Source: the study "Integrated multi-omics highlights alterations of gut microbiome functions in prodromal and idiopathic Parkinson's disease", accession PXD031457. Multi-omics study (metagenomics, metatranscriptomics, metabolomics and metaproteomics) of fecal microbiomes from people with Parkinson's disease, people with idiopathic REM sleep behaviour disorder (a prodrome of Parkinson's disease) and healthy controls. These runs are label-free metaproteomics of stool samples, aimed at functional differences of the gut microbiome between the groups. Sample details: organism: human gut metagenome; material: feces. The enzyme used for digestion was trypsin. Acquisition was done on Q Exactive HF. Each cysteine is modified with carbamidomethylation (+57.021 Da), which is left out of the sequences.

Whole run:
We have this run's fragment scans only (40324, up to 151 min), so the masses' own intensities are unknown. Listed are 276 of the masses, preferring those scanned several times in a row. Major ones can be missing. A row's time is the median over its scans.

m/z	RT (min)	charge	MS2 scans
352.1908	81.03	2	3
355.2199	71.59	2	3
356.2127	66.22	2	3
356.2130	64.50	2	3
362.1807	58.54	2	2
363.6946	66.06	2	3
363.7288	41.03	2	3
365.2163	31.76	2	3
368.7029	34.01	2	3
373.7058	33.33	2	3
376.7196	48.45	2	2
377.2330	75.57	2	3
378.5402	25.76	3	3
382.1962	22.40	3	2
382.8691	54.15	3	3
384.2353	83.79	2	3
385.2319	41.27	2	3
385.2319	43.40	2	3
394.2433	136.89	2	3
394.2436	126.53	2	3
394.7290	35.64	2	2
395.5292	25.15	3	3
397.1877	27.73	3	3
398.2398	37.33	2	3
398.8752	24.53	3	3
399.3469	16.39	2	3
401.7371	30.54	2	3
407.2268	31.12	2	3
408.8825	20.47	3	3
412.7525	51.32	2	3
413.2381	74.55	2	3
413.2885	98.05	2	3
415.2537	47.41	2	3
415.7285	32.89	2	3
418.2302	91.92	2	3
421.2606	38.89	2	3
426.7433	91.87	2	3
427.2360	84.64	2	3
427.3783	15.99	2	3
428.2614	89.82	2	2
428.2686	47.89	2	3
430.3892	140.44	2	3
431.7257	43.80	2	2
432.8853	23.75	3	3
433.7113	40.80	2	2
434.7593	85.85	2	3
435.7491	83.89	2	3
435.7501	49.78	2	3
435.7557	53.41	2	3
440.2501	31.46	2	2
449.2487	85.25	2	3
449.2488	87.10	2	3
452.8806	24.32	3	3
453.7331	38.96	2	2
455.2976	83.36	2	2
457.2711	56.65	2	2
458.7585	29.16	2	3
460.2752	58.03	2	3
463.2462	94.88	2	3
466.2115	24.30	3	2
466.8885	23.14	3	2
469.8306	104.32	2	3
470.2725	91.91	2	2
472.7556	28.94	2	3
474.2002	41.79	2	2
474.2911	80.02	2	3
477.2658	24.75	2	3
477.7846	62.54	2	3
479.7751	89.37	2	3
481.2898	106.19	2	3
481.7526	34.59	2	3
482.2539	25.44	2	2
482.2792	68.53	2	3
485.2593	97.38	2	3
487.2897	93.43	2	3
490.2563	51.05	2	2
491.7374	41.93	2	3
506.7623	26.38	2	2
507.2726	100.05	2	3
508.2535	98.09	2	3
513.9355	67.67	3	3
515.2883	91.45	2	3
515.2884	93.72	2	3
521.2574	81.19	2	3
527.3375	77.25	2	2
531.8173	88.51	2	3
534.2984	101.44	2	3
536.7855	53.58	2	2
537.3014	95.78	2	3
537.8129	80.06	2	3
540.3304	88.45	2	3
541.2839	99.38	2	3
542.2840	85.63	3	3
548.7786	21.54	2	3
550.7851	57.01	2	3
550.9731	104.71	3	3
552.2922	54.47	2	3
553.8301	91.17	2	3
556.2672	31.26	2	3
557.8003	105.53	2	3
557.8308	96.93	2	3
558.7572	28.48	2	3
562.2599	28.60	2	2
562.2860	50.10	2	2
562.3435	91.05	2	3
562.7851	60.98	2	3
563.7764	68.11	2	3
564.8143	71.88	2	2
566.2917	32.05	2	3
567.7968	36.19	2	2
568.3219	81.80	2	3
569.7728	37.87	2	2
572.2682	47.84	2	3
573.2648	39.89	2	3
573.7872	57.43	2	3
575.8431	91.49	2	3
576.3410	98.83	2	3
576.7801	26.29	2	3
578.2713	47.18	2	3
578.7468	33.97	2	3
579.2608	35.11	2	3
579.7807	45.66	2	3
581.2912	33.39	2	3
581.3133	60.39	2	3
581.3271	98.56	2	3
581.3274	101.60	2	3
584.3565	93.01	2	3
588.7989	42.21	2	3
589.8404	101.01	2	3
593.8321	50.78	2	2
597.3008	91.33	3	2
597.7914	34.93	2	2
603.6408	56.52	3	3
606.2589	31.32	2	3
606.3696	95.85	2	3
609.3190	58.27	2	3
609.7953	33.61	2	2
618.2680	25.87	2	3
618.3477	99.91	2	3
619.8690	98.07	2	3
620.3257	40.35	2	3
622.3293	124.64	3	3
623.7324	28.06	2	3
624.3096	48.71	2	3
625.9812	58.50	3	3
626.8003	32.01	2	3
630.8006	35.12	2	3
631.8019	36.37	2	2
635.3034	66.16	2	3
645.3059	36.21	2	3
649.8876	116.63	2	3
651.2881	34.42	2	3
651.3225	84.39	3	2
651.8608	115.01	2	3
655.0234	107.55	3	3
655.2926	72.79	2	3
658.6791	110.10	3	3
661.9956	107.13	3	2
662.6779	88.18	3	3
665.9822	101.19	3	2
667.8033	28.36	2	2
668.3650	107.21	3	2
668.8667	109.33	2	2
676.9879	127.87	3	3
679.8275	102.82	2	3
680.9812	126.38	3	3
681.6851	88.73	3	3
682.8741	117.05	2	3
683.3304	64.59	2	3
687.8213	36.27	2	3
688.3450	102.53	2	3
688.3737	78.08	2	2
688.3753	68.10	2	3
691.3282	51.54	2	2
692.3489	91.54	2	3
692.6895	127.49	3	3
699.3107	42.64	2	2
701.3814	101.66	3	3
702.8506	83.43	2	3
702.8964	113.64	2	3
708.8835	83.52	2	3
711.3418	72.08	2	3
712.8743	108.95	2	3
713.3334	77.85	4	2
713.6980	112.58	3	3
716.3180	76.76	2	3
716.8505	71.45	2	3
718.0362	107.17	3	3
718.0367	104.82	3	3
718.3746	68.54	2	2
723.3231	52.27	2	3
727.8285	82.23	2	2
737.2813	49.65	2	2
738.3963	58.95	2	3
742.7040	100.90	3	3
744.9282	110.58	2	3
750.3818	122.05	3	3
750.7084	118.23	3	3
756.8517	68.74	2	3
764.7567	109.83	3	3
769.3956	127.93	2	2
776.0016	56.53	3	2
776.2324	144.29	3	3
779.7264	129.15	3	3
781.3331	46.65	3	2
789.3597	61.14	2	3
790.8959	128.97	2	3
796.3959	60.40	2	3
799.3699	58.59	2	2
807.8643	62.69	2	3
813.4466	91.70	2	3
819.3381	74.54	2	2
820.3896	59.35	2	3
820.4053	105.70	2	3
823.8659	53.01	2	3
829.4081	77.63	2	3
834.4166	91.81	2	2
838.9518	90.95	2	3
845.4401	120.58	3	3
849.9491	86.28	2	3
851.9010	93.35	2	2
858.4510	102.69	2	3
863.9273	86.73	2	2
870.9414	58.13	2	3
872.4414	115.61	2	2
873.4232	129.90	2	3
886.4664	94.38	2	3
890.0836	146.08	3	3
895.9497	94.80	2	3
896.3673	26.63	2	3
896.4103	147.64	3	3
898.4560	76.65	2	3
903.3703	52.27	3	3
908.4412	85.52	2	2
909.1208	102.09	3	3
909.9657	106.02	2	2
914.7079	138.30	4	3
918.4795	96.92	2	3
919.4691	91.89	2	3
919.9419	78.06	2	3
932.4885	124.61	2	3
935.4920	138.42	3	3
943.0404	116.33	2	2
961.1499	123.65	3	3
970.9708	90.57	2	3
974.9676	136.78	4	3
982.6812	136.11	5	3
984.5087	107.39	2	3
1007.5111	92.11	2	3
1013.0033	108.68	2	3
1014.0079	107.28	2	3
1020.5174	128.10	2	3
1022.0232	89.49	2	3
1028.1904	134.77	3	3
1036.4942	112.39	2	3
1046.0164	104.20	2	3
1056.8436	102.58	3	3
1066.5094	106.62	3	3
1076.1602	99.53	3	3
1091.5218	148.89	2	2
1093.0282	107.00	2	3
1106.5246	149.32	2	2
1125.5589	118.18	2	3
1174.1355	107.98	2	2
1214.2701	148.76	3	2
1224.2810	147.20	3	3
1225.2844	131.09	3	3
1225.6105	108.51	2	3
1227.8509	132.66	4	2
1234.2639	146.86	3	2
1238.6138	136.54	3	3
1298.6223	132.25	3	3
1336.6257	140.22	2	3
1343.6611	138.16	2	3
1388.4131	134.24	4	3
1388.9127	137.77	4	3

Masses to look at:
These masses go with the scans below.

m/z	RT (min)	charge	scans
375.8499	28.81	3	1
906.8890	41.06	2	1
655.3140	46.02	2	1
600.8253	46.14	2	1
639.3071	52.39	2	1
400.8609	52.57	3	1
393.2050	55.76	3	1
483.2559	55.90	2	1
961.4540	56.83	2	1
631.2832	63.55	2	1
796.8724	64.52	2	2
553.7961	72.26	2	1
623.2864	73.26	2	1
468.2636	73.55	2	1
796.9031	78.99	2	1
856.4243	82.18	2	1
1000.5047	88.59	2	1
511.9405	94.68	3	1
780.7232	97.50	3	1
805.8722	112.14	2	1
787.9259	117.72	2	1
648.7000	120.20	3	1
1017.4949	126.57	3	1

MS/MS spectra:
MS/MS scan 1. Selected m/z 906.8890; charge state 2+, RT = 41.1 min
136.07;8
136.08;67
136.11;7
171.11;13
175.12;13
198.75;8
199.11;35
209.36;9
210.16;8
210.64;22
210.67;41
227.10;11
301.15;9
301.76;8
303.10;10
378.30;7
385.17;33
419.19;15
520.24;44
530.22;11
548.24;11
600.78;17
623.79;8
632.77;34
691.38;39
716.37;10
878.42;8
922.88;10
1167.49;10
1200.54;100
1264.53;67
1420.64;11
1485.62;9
Best hit: TPEGYPCGSM(ox)GPTTANR isolated at M+1 (90%)
Labelled peaks: 136.08 immonium Y, 171.11 a2, 175.12 y1, 199.11 b2, 227.10 PE internal, 385.17 b4, 520.24 a5, 530.22 b5-H2O, 548.24 b5, 600.78 y12-CH4SO 2+, 632.77 y12 2+, 716.37 y7, 1167.49 y11, 1200.54 y12-CH4SO, 1264.53 y12, 1420.64 y14-CH4SO

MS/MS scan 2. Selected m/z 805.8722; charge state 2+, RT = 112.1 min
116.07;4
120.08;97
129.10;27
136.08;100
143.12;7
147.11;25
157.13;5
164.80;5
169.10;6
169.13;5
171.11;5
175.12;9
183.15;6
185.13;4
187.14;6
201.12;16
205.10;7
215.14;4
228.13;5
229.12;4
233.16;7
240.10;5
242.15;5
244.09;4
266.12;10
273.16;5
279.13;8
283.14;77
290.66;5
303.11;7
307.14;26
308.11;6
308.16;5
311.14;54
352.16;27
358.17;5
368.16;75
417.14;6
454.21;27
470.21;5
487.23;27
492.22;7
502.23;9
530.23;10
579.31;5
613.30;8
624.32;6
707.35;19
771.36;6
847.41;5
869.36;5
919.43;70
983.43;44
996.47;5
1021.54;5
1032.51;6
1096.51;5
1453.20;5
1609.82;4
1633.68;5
Best hit: YFGFIPDM(ox)GIFCK (99%)
Labelled peaks: 120.08 immonium F, 129.10 y1-H2O, 136.08 immonium Y, 143.12 GI-CO internal, 147.11 y1, 171.11 GI internal, 205.10 FG internal, 283.14 a2, 307.14 y2, 308.11 FC internal, 311.14 b2, 352.16 FGF internal, 368.16 b3, 417.14 PDM(ox)G internal, 454.21 y3, 492.22 y8 2+, 530.23 PDM(ox)GI internal, 624.32 y5, 707.35 b6-H2O, 869.36 y7-NH3, 919.43 y8-CH4SO, 983.43 y8, 1032.51 y9-CH4SO, 1096.51 y9

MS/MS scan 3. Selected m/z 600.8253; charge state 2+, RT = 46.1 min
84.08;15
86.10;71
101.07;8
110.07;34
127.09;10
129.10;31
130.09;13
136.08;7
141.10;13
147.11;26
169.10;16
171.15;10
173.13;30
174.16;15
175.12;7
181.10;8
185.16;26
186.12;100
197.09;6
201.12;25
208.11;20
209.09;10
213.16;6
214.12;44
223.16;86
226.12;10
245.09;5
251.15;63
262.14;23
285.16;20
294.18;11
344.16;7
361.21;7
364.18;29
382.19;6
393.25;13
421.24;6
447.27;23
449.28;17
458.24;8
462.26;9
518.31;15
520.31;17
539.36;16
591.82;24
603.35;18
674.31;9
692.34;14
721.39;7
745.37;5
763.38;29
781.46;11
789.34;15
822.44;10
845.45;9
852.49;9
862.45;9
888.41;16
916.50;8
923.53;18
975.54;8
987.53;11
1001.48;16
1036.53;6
Best hit: QPLVATETVDK (95%)
Labelled peaks: 84.08 immonium K-NH3, 86.10 immonium L/I, 101.07 a1, 129.10 y1-H2O, 130.09 y1-NH3, 147.11 y1, 208.11 b2-H2O, 209.09 b2-NH3, 226.12 b2, 262.14 y2, 361.21 y3, 382.19 y7 2+, 421.24 b4-NH3, 462.26 y4, 591.82 precursor-H2O 2+, 692.34 y6, 721.39 b7-H2O, 745.37 y7-H2O, 763.38 y7, 822.44 b8-H2O, 862.45 y8, 975.54 y9, 1036.53 b10-H2O

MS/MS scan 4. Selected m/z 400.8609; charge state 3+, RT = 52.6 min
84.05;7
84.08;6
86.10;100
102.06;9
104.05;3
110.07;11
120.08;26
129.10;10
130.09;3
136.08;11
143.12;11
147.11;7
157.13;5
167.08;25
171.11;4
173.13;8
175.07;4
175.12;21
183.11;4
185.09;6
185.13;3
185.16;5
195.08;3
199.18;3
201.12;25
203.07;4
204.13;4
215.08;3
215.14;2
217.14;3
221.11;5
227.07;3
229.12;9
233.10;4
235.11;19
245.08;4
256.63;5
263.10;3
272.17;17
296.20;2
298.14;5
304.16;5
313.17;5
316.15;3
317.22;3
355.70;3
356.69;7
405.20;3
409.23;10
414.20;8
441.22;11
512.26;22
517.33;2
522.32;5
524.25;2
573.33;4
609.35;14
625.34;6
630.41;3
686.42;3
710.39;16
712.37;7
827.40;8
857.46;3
Best hit: EMIDSLAHER (99%)
Labelled peaks: 84.05 immonium E-H2O, 86.10 immonium L/I, 102.06 a1, 104.05 immonium M, 110.07 immonium H, 157.13 LA-CO internal, 173.13 SL-CO internal, 175.07 DS-CO internal, 175.12 y1, 183.11 SL-H2O internal, 185.13 LA internal, 201.12 SL internal, 203.07 DS internal, 221.11 y3 2+, 229.12 ID internal, 233.10 a2, 256.63 y4 2+, 298.14 IDS-H2O internal, 304.16 y2, 313.17 y5 2+, 316.15 IDS internal, 356.69 y6 2+, 405.20 y7-H2O 2+, 414.20 y7 2+, 441.22 y3, 512.26 y4, 625.34 y5, 712.37 y6, 827.40 y7

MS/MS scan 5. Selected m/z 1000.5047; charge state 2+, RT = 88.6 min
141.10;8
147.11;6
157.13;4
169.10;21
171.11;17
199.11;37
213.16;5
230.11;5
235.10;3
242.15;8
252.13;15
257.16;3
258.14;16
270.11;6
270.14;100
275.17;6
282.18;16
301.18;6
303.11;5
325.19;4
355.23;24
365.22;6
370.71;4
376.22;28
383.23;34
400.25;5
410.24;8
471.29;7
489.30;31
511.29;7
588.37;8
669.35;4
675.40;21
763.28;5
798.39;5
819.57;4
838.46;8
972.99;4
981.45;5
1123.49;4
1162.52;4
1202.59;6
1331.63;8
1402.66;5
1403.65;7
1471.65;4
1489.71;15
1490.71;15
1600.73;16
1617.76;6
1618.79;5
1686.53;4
Best hit: TPAIQSAESNYYSVLTQK (99%)
Labelled peaks: 141.10 PA-CO internal, 147.11 y1, 169.10 PA internal, 171.11 a2, 199.11 b2, 213.16 VL internal, 230.11 TQ internal, 242.15 a3, 252.13 b3-H2O, 257.16 y2-H2O, 258.14 y2-NH3, 270.14 b3, 275.17 y2, 282.18 PAI internal, 355.23 a4, 365.22 b4-H2O, 376.22 y3, 383.23 b4, 410.24 PAIQ internal, 471.29 y4-H2O, 489.30 y4, 511.29 b5, 588.37 y5, 669.35 b7, 675.40 y6, 798.39 b8, 838.46 y7, 981.45 b10-H2O, 1162.52 b11, 1202.59 y10, 1331.63 y11, 1402.66 y12, 1403.65 y12 13C, 1489.71 y13, 1490.71 y13 13C, 1600.73 y14-NH3, 1617.76 y14

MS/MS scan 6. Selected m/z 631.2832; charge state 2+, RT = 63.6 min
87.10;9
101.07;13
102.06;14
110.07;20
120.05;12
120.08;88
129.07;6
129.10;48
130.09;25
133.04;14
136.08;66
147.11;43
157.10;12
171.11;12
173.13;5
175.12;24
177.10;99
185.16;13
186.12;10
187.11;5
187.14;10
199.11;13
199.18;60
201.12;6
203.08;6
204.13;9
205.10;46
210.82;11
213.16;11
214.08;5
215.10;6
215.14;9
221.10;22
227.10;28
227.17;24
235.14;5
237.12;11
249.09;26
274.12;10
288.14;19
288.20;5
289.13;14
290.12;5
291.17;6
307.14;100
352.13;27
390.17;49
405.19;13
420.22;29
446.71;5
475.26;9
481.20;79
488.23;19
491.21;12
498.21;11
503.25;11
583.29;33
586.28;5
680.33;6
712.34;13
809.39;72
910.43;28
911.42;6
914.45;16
Best hit: GFM(ox)TPEYICK (99%)
Labelled peaks: 102.06 immonium E, 120.08 immonium F, 129.10 y1-H2O, 130.09 y1-NH3, 133.04 immonium C(cam), 136.08 immonium Y, 147.11 y1, 171.11 TP-CO internal, 177.10 a2, 199.11 TP internal, 205.10 b2, 221.10 M(ox)T-CO internal, 227.10 PE internal, 249.09 M(ox)T internal, 274.12 IC internal, 288.14 b3-CH4SO, 289.13 y2-H2O, 290.12 y2-NH3, 307.14 y2, 352.13 b3, 390.17 PEY internal, 405.19 y6 2+, 420.22 y3, 446.71 y7-H2O 2+, 491.21 TPEY internal, 503.25 PEYI internal, 583.29 y4, 712.34 y5, 809.39 y6, 910.43 y7, 911.42 y7 13C

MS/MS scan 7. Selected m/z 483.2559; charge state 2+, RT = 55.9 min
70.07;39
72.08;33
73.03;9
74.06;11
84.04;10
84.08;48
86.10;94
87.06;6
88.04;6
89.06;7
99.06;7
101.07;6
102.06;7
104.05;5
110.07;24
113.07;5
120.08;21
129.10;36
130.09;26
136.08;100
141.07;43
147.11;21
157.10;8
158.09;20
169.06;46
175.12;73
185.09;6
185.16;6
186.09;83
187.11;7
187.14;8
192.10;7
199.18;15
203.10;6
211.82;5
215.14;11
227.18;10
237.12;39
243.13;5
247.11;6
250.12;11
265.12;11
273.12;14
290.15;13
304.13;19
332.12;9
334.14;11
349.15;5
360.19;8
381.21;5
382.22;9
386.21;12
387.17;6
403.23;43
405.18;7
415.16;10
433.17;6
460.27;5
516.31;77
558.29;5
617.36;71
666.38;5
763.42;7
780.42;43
Best hit: ANYTLLDR (99%)
Labelled peaks: 74.06 immonium T, 86.10 immonium L/I, 87.06 immonium N, 88.04 immonium D, 136.08 immonium Y, 158.09 a2, 169.06 b2-NH3, 175.12 y1, 186.09 b2, 187.14 TL-CO internal, 199.18 LL-CO internal, 215.14 TL internal, 227.18 LL internal, 237.12 YT-CO internal, 247.11 YT-H2O internal, 265.12 YT internal, 273.12 y2-NH3, 290.15 y2, 332.12 b3-NH3, 349.15 b3, 386.21 y3-NH3, 403.23 y3, 433.17 b4-NH3, 516.31 y4, 617.36 y5, 780.42 y6

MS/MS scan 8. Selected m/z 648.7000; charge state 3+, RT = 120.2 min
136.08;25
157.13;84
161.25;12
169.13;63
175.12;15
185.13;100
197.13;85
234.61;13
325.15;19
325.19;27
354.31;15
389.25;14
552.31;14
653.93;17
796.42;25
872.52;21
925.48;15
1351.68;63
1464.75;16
Best hit: ALVPVLPSIEEFPYTIR (99%)
Labelled peaks: 136.08 immonium Y, 157.13 a2, 169.13 VP-CO internal, 175.12 y1, 185.13 b2, 197.13 VP internal, 325.19 y5 2+, 389.25 y3, 552.31 y4, 796.42 y6, 925.48 y7, 1351.68 y11, 1464.75 y12

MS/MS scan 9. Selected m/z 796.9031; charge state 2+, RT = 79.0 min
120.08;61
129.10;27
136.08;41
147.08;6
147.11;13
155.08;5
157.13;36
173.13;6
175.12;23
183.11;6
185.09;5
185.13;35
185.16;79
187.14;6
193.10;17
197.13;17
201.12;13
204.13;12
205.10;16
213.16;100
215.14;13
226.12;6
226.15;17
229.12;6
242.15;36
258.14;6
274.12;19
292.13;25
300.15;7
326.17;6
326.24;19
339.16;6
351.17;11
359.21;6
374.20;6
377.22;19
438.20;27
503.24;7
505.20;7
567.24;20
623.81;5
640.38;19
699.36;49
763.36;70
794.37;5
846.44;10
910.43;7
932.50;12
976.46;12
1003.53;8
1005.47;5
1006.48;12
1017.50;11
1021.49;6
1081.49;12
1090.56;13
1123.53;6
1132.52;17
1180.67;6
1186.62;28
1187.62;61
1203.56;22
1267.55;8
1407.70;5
Best hit: LVIADGNFPVESM(ox)GK (99%)
Labelled peaks: 120.08 immonium F, 129.10 y1-H2O, 147.11 y1, 185.16 a2, 204.13 y2, 213.16 b2, 300.15 IAD internal, 326.17 PVE internal, 326.24 b3, 351.17 y3, 374.20 y4-CH4SO, 438.20 y4, 503.24 y5-CH4SO, 567.24 y5, 699.36 y7-CH4SO, 763.36 y7, 846.44 y8-CH4SO, 910.43 y8, 1017.50 y10-CH4SO, 1081.49 y10, 1132.52 y11-CH4SO, 1203.56 y12-CH4SO, 1267.55 y12

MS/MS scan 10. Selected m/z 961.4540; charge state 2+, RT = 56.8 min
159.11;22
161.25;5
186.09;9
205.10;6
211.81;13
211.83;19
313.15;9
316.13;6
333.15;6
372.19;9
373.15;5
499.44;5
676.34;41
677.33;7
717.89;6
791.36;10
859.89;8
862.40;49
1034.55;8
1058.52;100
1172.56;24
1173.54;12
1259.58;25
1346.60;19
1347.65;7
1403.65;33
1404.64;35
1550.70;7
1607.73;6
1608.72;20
Best hit: SVQGFGSSNPVADNSTAAGR (99%)
Labelled peaks: 159.11 a2, 186.09 QG internal, 205.10 GF internal, 333.15 QGF internal, 372.19 b4, 676.34 y7, 677.33 y7 13C, 791.36 y8, 859.89 y18-NH3 2+, 862.40 y9, 1058.52 y11, 1172.56 y12, 1173.54 y12 13C, 1259.58 y13, 1346.60 y14, 1403.65 y15, 1404.64 y15 13C, 1550.70 y16, 1607.73 y17

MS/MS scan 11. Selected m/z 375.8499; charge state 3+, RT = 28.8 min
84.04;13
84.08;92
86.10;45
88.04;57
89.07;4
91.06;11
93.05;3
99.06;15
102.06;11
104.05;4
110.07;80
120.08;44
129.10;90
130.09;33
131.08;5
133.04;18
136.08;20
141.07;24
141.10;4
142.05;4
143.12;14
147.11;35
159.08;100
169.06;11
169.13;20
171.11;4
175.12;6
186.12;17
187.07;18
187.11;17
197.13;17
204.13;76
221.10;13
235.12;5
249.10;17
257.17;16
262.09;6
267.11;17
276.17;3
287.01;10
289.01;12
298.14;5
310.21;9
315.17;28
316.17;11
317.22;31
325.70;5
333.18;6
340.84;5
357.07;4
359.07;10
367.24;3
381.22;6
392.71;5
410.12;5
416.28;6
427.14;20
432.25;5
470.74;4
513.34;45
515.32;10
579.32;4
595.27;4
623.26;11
Best hit: DACEHPVLGK (99%)
Labelled peaks: 84.04 immonium E-H2O, 84.08 immonium K-NH3, 86.10 immonium L/I, 88.04 a1, 102.06 immonium E, 110.07 immonium H, 129.10 y1-H2O, 130.09 y1-NH3, 133.04 immonium C(cam), 143.12 LG-CO internal, 147.11 y1, 159.08 a2, 169.06 b2-H2O, 169.13 PV-CO internal, 171.11 LG internal, 186.12 y2-H2O, 187.07 b2, 187.11 y2-NH3, 197.13 PV internal, 204.13 y2, 235.12 HP internal, 249.10 EH-H2O internal, 257.17 y5 2+, 267.11 EH internal, 310.21 PVL internal, 317.22 y3, 325.70 y6 2+, 367.24 PVLG internal, 381.22 y7-H2O 2+, 416.28 y4, 427.14 CEH internal, 513.34 y5

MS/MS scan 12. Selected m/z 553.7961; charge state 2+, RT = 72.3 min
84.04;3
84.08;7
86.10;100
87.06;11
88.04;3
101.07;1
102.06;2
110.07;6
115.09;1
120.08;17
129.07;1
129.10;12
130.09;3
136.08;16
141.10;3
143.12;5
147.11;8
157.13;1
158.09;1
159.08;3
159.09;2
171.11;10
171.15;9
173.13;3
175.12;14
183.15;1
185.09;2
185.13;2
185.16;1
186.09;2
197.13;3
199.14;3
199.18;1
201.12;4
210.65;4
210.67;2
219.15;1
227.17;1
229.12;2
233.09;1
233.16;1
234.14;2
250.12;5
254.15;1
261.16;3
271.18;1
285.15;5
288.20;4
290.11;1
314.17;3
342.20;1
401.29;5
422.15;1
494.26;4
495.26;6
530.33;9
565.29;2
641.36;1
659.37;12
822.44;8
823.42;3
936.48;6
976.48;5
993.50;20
Best hit: IGNYEELIR (99%)
Labelled peaks: 84.04 immonium E-H2O, 86.10 immonium L/I, 87.06 immonium N, 102.06 immonium E, 136.08 immonium Y, 143.12 a2, 158.09 y1-NH3, 171.11 b2, 175.12 y1, 199.18 LI-CO internal, 227.17 LI internal, 271.18 y2-NH3, 285.15 b3, 288.20 y2, 401.29 y3, 422.15 YEE internal, 530.33 y4, 641.36 y5-H2O, 659.37 y5, 822.44 y6, 936.48 y7, 976.48 y8-NH3, 993.50 y8

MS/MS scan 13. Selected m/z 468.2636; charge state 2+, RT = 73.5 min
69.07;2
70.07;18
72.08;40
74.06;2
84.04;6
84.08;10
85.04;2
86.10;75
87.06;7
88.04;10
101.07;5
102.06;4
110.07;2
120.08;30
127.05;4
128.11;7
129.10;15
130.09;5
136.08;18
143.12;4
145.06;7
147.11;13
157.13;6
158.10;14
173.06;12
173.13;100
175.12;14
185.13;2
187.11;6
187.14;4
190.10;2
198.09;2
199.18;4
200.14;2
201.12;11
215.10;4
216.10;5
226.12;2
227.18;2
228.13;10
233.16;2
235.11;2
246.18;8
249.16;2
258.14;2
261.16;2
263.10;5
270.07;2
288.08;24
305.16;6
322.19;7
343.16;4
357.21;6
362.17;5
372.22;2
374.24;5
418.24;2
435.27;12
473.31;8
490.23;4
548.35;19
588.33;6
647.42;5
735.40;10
Best hit: SIFDVQVK (65%); else SLFDVQVK (35%)
Labelled peaks (top candidate): 72.08 immonium V, 84.04 immonium Q-NH3, 84.08 immonium K-NH3, 86.10 immonium L/I, 88.04 immonium D, 101.07 immonium Q, 120.08 immonium F, 129.10 y1-H2O, 130.09 y1-NH3, 147.11 y1, 173.13 a2, 187.11 DV-CO internal, 200.14 VQ-CO internal, 201.12 b2, 215.10 DV internal, 228.13 VQ internal, 233.16 IF-CO internal, 235.11 FD-CO internal, 246.18 y2, 261.16 IF internal, 263.10 FD internal, 343.16 DVQ internal, 357.21 y3-NH3, 362.17 FDV internal, 374.24 y3, 473.31 y4, 490.23 FDVQ internal, 588.33 y5, 735.40 y6

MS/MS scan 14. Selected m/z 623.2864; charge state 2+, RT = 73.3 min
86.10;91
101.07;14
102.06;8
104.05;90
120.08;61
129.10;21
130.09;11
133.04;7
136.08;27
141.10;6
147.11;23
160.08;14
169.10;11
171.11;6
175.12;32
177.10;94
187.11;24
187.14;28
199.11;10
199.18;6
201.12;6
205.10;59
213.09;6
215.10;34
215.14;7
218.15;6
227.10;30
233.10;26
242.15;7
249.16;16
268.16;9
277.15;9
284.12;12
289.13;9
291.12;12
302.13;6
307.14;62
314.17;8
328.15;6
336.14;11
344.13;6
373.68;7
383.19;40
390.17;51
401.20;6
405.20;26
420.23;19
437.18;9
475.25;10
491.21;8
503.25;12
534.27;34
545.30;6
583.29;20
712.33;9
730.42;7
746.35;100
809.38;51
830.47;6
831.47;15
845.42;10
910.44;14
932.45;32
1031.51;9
Relative to scan 6, the neutral mass is about 15.99 Da lighter. The peaks in common include scan 6's y1, y2, y3, y4, y5, y6, y6 2+ and y7. Shifted by that mass: scan 6's b3 to 336.14.
Best hit: GFMTPEYICK (99%)
Labelled peaks: 86.10 immonium L/I, 102.06 immonium E, 104.05 immonium M, 120.08 immonium F, 129.10 y1-H2O, 130.09 y1-NH3, 133.04 immonium C(cam), 136.08 immonium Y, 147.11 y1, 171.11 TP-CO internal, 177.10 a2, 199.11 TP internal, 205.10 b2, 227.10 PE internal, 233.10 MT internal, 249.16 YI-CO internal, 277.15 YI internal, 289.13 y2-H2O, 307.14 y2, 328.15 TPE internal, 336.14 b3, 390.17 PEY internal, 405.20 y6 2+, 420.23 y3, 437.18 b4, 491.21 TPEY internal, 503.25 PEYI internal, 583.29 y4, 712.33 y5, 809.38 y6, 910.44 y7

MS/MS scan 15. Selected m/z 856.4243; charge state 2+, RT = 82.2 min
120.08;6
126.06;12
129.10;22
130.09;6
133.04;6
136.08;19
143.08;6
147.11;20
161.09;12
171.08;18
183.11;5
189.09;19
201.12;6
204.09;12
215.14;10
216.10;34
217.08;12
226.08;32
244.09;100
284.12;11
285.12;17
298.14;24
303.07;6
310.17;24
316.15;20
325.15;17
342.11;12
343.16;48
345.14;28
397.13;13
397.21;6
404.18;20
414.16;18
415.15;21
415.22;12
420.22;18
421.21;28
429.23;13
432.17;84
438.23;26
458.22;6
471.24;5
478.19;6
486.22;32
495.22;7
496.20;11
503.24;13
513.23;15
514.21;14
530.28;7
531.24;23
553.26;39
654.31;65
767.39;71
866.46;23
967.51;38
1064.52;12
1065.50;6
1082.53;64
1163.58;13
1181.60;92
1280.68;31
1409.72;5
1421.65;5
Best hit: STNEVVDTVLTDQYK (99%)
Labelled peaks: 129.10 y1-H2O, 130.09 y1-NH3, 136.08 immonium Y, 147.11 y1, 161.09 a2, 171.08 b2-H2O, 183.11 TV-H2O internal, 189.09 b2, 201.12 TV internal, 215.14 LT internal, 216.10 TN internal, 217.08 DT internal, 226.08 NE-H2O internal, 244.09 NE internal, 285.12 b3-H2O, 298.14 VDT-H2O internal, 310.17 y2, 316.15 VDT internal, 325.15 NEV-H2O internal, 343.16 NEV internal, 345.14 TNE internal, 404.18 a4, 414.16 b4-H2O, 415.15 b4-NH3, 415.22 VVDT internal, 420.22 y3-H2O, 421.21 y3-NH3, 429.23 DTVL internal, 432.17 b4, 438.23 y3, 458.22 LTDQ internal, 503.24 a5, 513.23 b5-H2O, 514.21 b5-NH3, 531.24 b5, 553.26 y4, 654.31 y5, 767.39 y6, 866.46 y7, 967.51 y8, 1064.52 y9-H2O, 1065.50 y9-NH3, 1082.53 y9, 1163.58 y10-H2O, 1181.60 y10, 1280.68 y11, 1409.72 y12

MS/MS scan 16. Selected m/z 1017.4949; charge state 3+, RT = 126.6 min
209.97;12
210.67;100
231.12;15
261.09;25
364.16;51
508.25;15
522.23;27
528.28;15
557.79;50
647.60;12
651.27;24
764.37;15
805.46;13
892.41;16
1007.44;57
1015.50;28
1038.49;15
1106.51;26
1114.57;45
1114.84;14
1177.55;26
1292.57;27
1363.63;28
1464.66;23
Best hit: no peptide assigned

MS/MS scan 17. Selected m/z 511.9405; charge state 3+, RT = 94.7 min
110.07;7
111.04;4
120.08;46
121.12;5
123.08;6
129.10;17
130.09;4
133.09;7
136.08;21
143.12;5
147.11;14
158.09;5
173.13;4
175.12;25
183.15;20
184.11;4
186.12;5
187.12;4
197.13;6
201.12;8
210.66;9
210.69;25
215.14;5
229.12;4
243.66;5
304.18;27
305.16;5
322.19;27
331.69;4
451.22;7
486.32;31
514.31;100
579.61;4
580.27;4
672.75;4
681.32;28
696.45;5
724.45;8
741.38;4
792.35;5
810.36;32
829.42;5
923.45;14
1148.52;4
Best hit: RFPLPIETEEFR (99%)
Labelled peaks: 120.08 immonium F, 158.09 y1-NH3, 175.12 y1, 201.12 b3 2+, 304.18 b2, 305.16 y2-NH3, 322.19 y2, 451.22 y3, 486.32 a4, 514.31 b4, 580.27 y4, 681.32 y5, 696.45 a6, 724.45 b6, 792.35 y6-H2O, 810.36 y6, 923.45 y7

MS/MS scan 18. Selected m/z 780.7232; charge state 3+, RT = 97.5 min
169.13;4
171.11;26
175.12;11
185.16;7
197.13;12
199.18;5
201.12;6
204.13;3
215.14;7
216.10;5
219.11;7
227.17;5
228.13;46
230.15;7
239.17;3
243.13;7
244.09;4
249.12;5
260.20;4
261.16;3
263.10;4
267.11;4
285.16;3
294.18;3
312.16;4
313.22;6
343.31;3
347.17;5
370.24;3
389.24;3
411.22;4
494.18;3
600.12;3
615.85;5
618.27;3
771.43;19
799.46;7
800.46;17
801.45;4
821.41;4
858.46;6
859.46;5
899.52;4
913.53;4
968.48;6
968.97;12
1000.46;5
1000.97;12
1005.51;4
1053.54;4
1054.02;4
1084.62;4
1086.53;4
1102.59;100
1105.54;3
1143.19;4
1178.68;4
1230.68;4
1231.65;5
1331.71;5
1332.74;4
Best hit: GLGLGADDYM(ox)TKPFSPSELVAR (99%)
Labelled peaks: 171.11 b2, 175.12 y1, 215.14 EL-CO internal, 228.13 b3, 230.15 TK internal, 243.13 EL internal, 244.09 GAD internal, 294.18 y5 2+, 615.85 y11 2+, 771.43 y7, 821.41 y14 2+, 858.46 y8, 859.46 y8 13C, 968.48 y18-CH4SO 2+, 968.97 y18-CH4SO 2+ 13C, 1000.46 y18 2+, 1000.97 y18 2+ 13C, 1005.51 y9, 1102.59 y10, 1230.68 y11, 1331.71 y12, 1332.74 y12 13C

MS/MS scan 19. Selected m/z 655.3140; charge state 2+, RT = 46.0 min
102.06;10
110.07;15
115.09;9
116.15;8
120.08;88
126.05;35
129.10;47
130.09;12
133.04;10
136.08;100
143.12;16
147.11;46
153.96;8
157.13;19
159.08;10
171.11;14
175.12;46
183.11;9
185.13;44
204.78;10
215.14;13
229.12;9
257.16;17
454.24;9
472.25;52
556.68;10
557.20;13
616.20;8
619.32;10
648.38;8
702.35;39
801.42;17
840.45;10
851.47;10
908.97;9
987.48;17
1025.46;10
Best hit: unassigned

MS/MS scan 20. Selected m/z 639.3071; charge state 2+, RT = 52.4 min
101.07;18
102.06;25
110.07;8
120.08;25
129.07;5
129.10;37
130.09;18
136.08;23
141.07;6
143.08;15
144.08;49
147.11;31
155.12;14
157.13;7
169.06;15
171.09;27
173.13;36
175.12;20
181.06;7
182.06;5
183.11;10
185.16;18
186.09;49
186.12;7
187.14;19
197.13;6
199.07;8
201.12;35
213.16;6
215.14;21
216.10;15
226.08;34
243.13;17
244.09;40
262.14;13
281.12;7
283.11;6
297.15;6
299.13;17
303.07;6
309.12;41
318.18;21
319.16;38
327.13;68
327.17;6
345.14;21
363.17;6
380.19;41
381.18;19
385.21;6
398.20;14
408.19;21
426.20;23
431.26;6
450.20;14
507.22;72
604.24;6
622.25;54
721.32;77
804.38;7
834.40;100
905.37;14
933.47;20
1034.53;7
Best hit: ENTVIVDGMGDK (99%)
Labelled peaks: 102.06 a1, 129.10 y1-H2O, 130.09 y1-NH3, 147.11 y1, 173.13 TV-CO internal, 183.11 TV-H2O internal, 185.16 VI-CO internal, 201.12 TV internal, 213.16 VI internal, 216.10 a2, 226.08 b2-H2O, 244.09 b2, 262.14 y2, 319.16 y3, 327.13 b3-H2O, 345.14 b3, 385.21 IVDG internal, 426.20 b4-H2O, 450.20 y4, 507.22 y5, 604.24 y6-H2O, 622.25 y6, 721.32 y7, 834.40 y8, 933.47 y9, 1034.53 y10

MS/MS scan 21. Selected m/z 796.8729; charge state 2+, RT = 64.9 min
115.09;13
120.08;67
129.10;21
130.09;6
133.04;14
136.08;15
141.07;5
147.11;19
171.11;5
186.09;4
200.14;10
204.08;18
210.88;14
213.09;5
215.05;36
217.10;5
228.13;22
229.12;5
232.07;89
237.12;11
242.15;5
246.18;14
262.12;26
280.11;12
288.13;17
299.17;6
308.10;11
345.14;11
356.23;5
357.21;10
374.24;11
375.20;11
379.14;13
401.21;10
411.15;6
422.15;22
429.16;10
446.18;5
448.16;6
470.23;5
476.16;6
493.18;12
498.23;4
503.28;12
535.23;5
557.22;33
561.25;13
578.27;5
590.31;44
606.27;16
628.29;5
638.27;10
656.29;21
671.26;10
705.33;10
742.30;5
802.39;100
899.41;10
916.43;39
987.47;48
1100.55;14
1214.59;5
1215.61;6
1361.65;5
Best hit: ACFNLANPDSEQVK (99%)
Labelled peaks: 120.08 immonium F, 129.10 y1-H2O, 130.09 y1-NH3, 133.04 immonium C(cam), 147.11 y1, 186.09 AN internal, 200.14 NL-CO internal, 204.08 a2, 213.09 PD internal, 228.13 NL internal, 232.07 b2, 246.18 y2, 262.12 FN internal, 280.11 CF-CO internal, 299.17 NLA internal, 308.10 CF internal, 345.14 SEQ internal, 356.23 y3-H2O, 357.21 y3-NH3, 374.24 y3, 375.20 FNL internal, 379.14 b3, 422.15 CFN internal, 429.16 PDSE internal, 476.16 b4-NH3, 493.18 b4, 503.28 y4, 535.23 CFNL internal, 557.22 PDSEQ internal, 578.27 a5, 590.31 y5, 606.27 b5, 656.29 PDSEQV internal, 705.33 y6, 802.39 y7, 899.41 y8-NH3, 916.43 y8, 987.47 y9, 1100.55 y10, 1214.59 y11, 1215.61 y11 13C, 1361.65 y12

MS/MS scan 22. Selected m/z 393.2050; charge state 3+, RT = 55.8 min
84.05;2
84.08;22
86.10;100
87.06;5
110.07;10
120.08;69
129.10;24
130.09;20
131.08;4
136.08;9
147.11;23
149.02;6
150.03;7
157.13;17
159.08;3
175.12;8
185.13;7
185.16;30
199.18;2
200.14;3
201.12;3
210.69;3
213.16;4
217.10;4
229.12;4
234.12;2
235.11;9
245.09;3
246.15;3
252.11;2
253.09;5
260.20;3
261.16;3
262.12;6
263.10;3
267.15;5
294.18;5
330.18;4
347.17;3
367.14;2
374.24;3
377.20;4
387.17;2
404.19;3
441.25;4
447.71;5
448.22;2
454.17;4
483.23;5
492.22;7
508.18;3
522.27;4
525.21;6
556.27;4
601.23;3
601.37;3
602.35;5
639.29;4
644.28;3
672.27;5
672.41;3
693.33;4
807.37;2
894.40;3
Best hit: VIASNHDFFK (99%)
Labelled peaks: 84.08 immonium K-NH3, 86.10 immonium L/I, 87.06 immonium N, 110.07 immonium H, 120.08 immonium F, 129.10 y1-H2O, 130.09 y1-NH3, 131.08 AS-CO internal, 147.11 y1, 157.13 IA-CO internal, 159.08 AS internal, 185.13 IA internal, 185.16 a2, 213.16 b2, 235.11 DF-CO internal, 252.11 NH internal, 253.09 HD internal, 263.10 DF internal, 294.18 y2, 347.17 y5 2+, 367.14 NHD internal, 404.19 y6 2+, 441.25 y3, 447.71 y7 2+, 448.22 y7 2+ 13C, 454.17 SNHD internal, 483.23 y8 2+, 556.27 y4, 693.33 y5, 807.37 y6, 894.40 y7

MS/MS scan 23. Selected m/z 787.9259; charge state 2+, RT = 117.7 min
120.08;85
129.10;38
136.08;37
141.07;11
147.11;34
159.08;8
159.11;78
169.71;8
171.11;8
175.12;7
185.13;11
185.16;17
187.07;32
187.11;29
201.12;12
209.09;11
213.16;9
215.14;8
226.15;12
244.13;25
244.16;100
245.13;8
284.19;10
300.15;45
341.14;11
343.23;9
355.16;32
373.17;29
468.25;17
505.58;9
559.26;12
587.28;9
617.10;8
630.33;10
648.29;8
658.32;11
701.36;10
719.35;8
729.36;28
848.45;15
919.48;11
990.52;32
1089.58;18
Best hit: SVGELVAAFADATVPK (99%)
Labelled peaks: 120.08 immonium F, 129.10 y1-H2O, 147.11 y1, 159.08 GE-CO internal, 159.11 a2, 171.11 VA internal, 185.16 LV-CO internal, 187.07 GE internal, 187.11 b2, 201.12 TV internal, 213.16 LV internal, 226.15 y2-H2O, 244.13 b3, 244.16 y2, 284.19 LVA internal, 300.15 GEL internal, 343.23 y3, 355.16 b4-H2O, 373.17 b4, 468.25 b5-H2O, 630.33 y6, 701.36 y7, 848.45 y8, 919.48 y9, 990.52 y10, 1089.58 y11

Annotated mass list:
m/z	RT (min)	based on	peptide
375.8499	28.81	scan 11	DACEHPVLGK
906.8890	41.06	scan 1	TPEGYPCGSM(ox)GPTTANR isolated at M+1
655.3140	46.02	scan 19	unknown
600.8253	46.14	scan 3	QPLVATETVDK
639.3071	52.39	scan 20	ENTVIVDGMGDK
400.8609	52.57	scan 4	EMIDSLAHER
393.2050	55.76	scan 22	VIASNHDFFK
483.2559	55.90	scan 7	ANYTLLDR
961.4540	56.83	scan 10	SVQGFGSSNPVADNSTAAGR
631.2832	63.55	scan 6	GFM(ox)TPEYICK
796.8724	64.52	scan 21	ACFNLANPDSEQVK
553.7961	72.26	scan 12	IGNYEELIR
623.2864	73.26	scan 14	GFMTPEYICK
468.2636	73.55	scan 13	SIFDVQVK (I or L uncertain)
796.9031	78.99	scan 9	LVIADGNFPVESM(ox)GK
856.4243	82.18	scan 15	STNEVVDTVLTDQYK
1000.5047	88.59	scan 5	TPAIQSAESNYYSVLTQK
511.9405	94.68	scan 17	RFPLPIETEEFR
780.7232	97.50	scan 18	GLGLGADDYM(ox)TKPFSPSELVAR
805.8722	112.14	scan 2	YFGFIPDM(ox)GIFCK
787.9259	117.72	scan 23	SVGELVAAFADATVPK
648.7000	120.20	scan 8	ALVPVLPSIEEFPYTIR
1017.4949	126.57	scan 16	unknown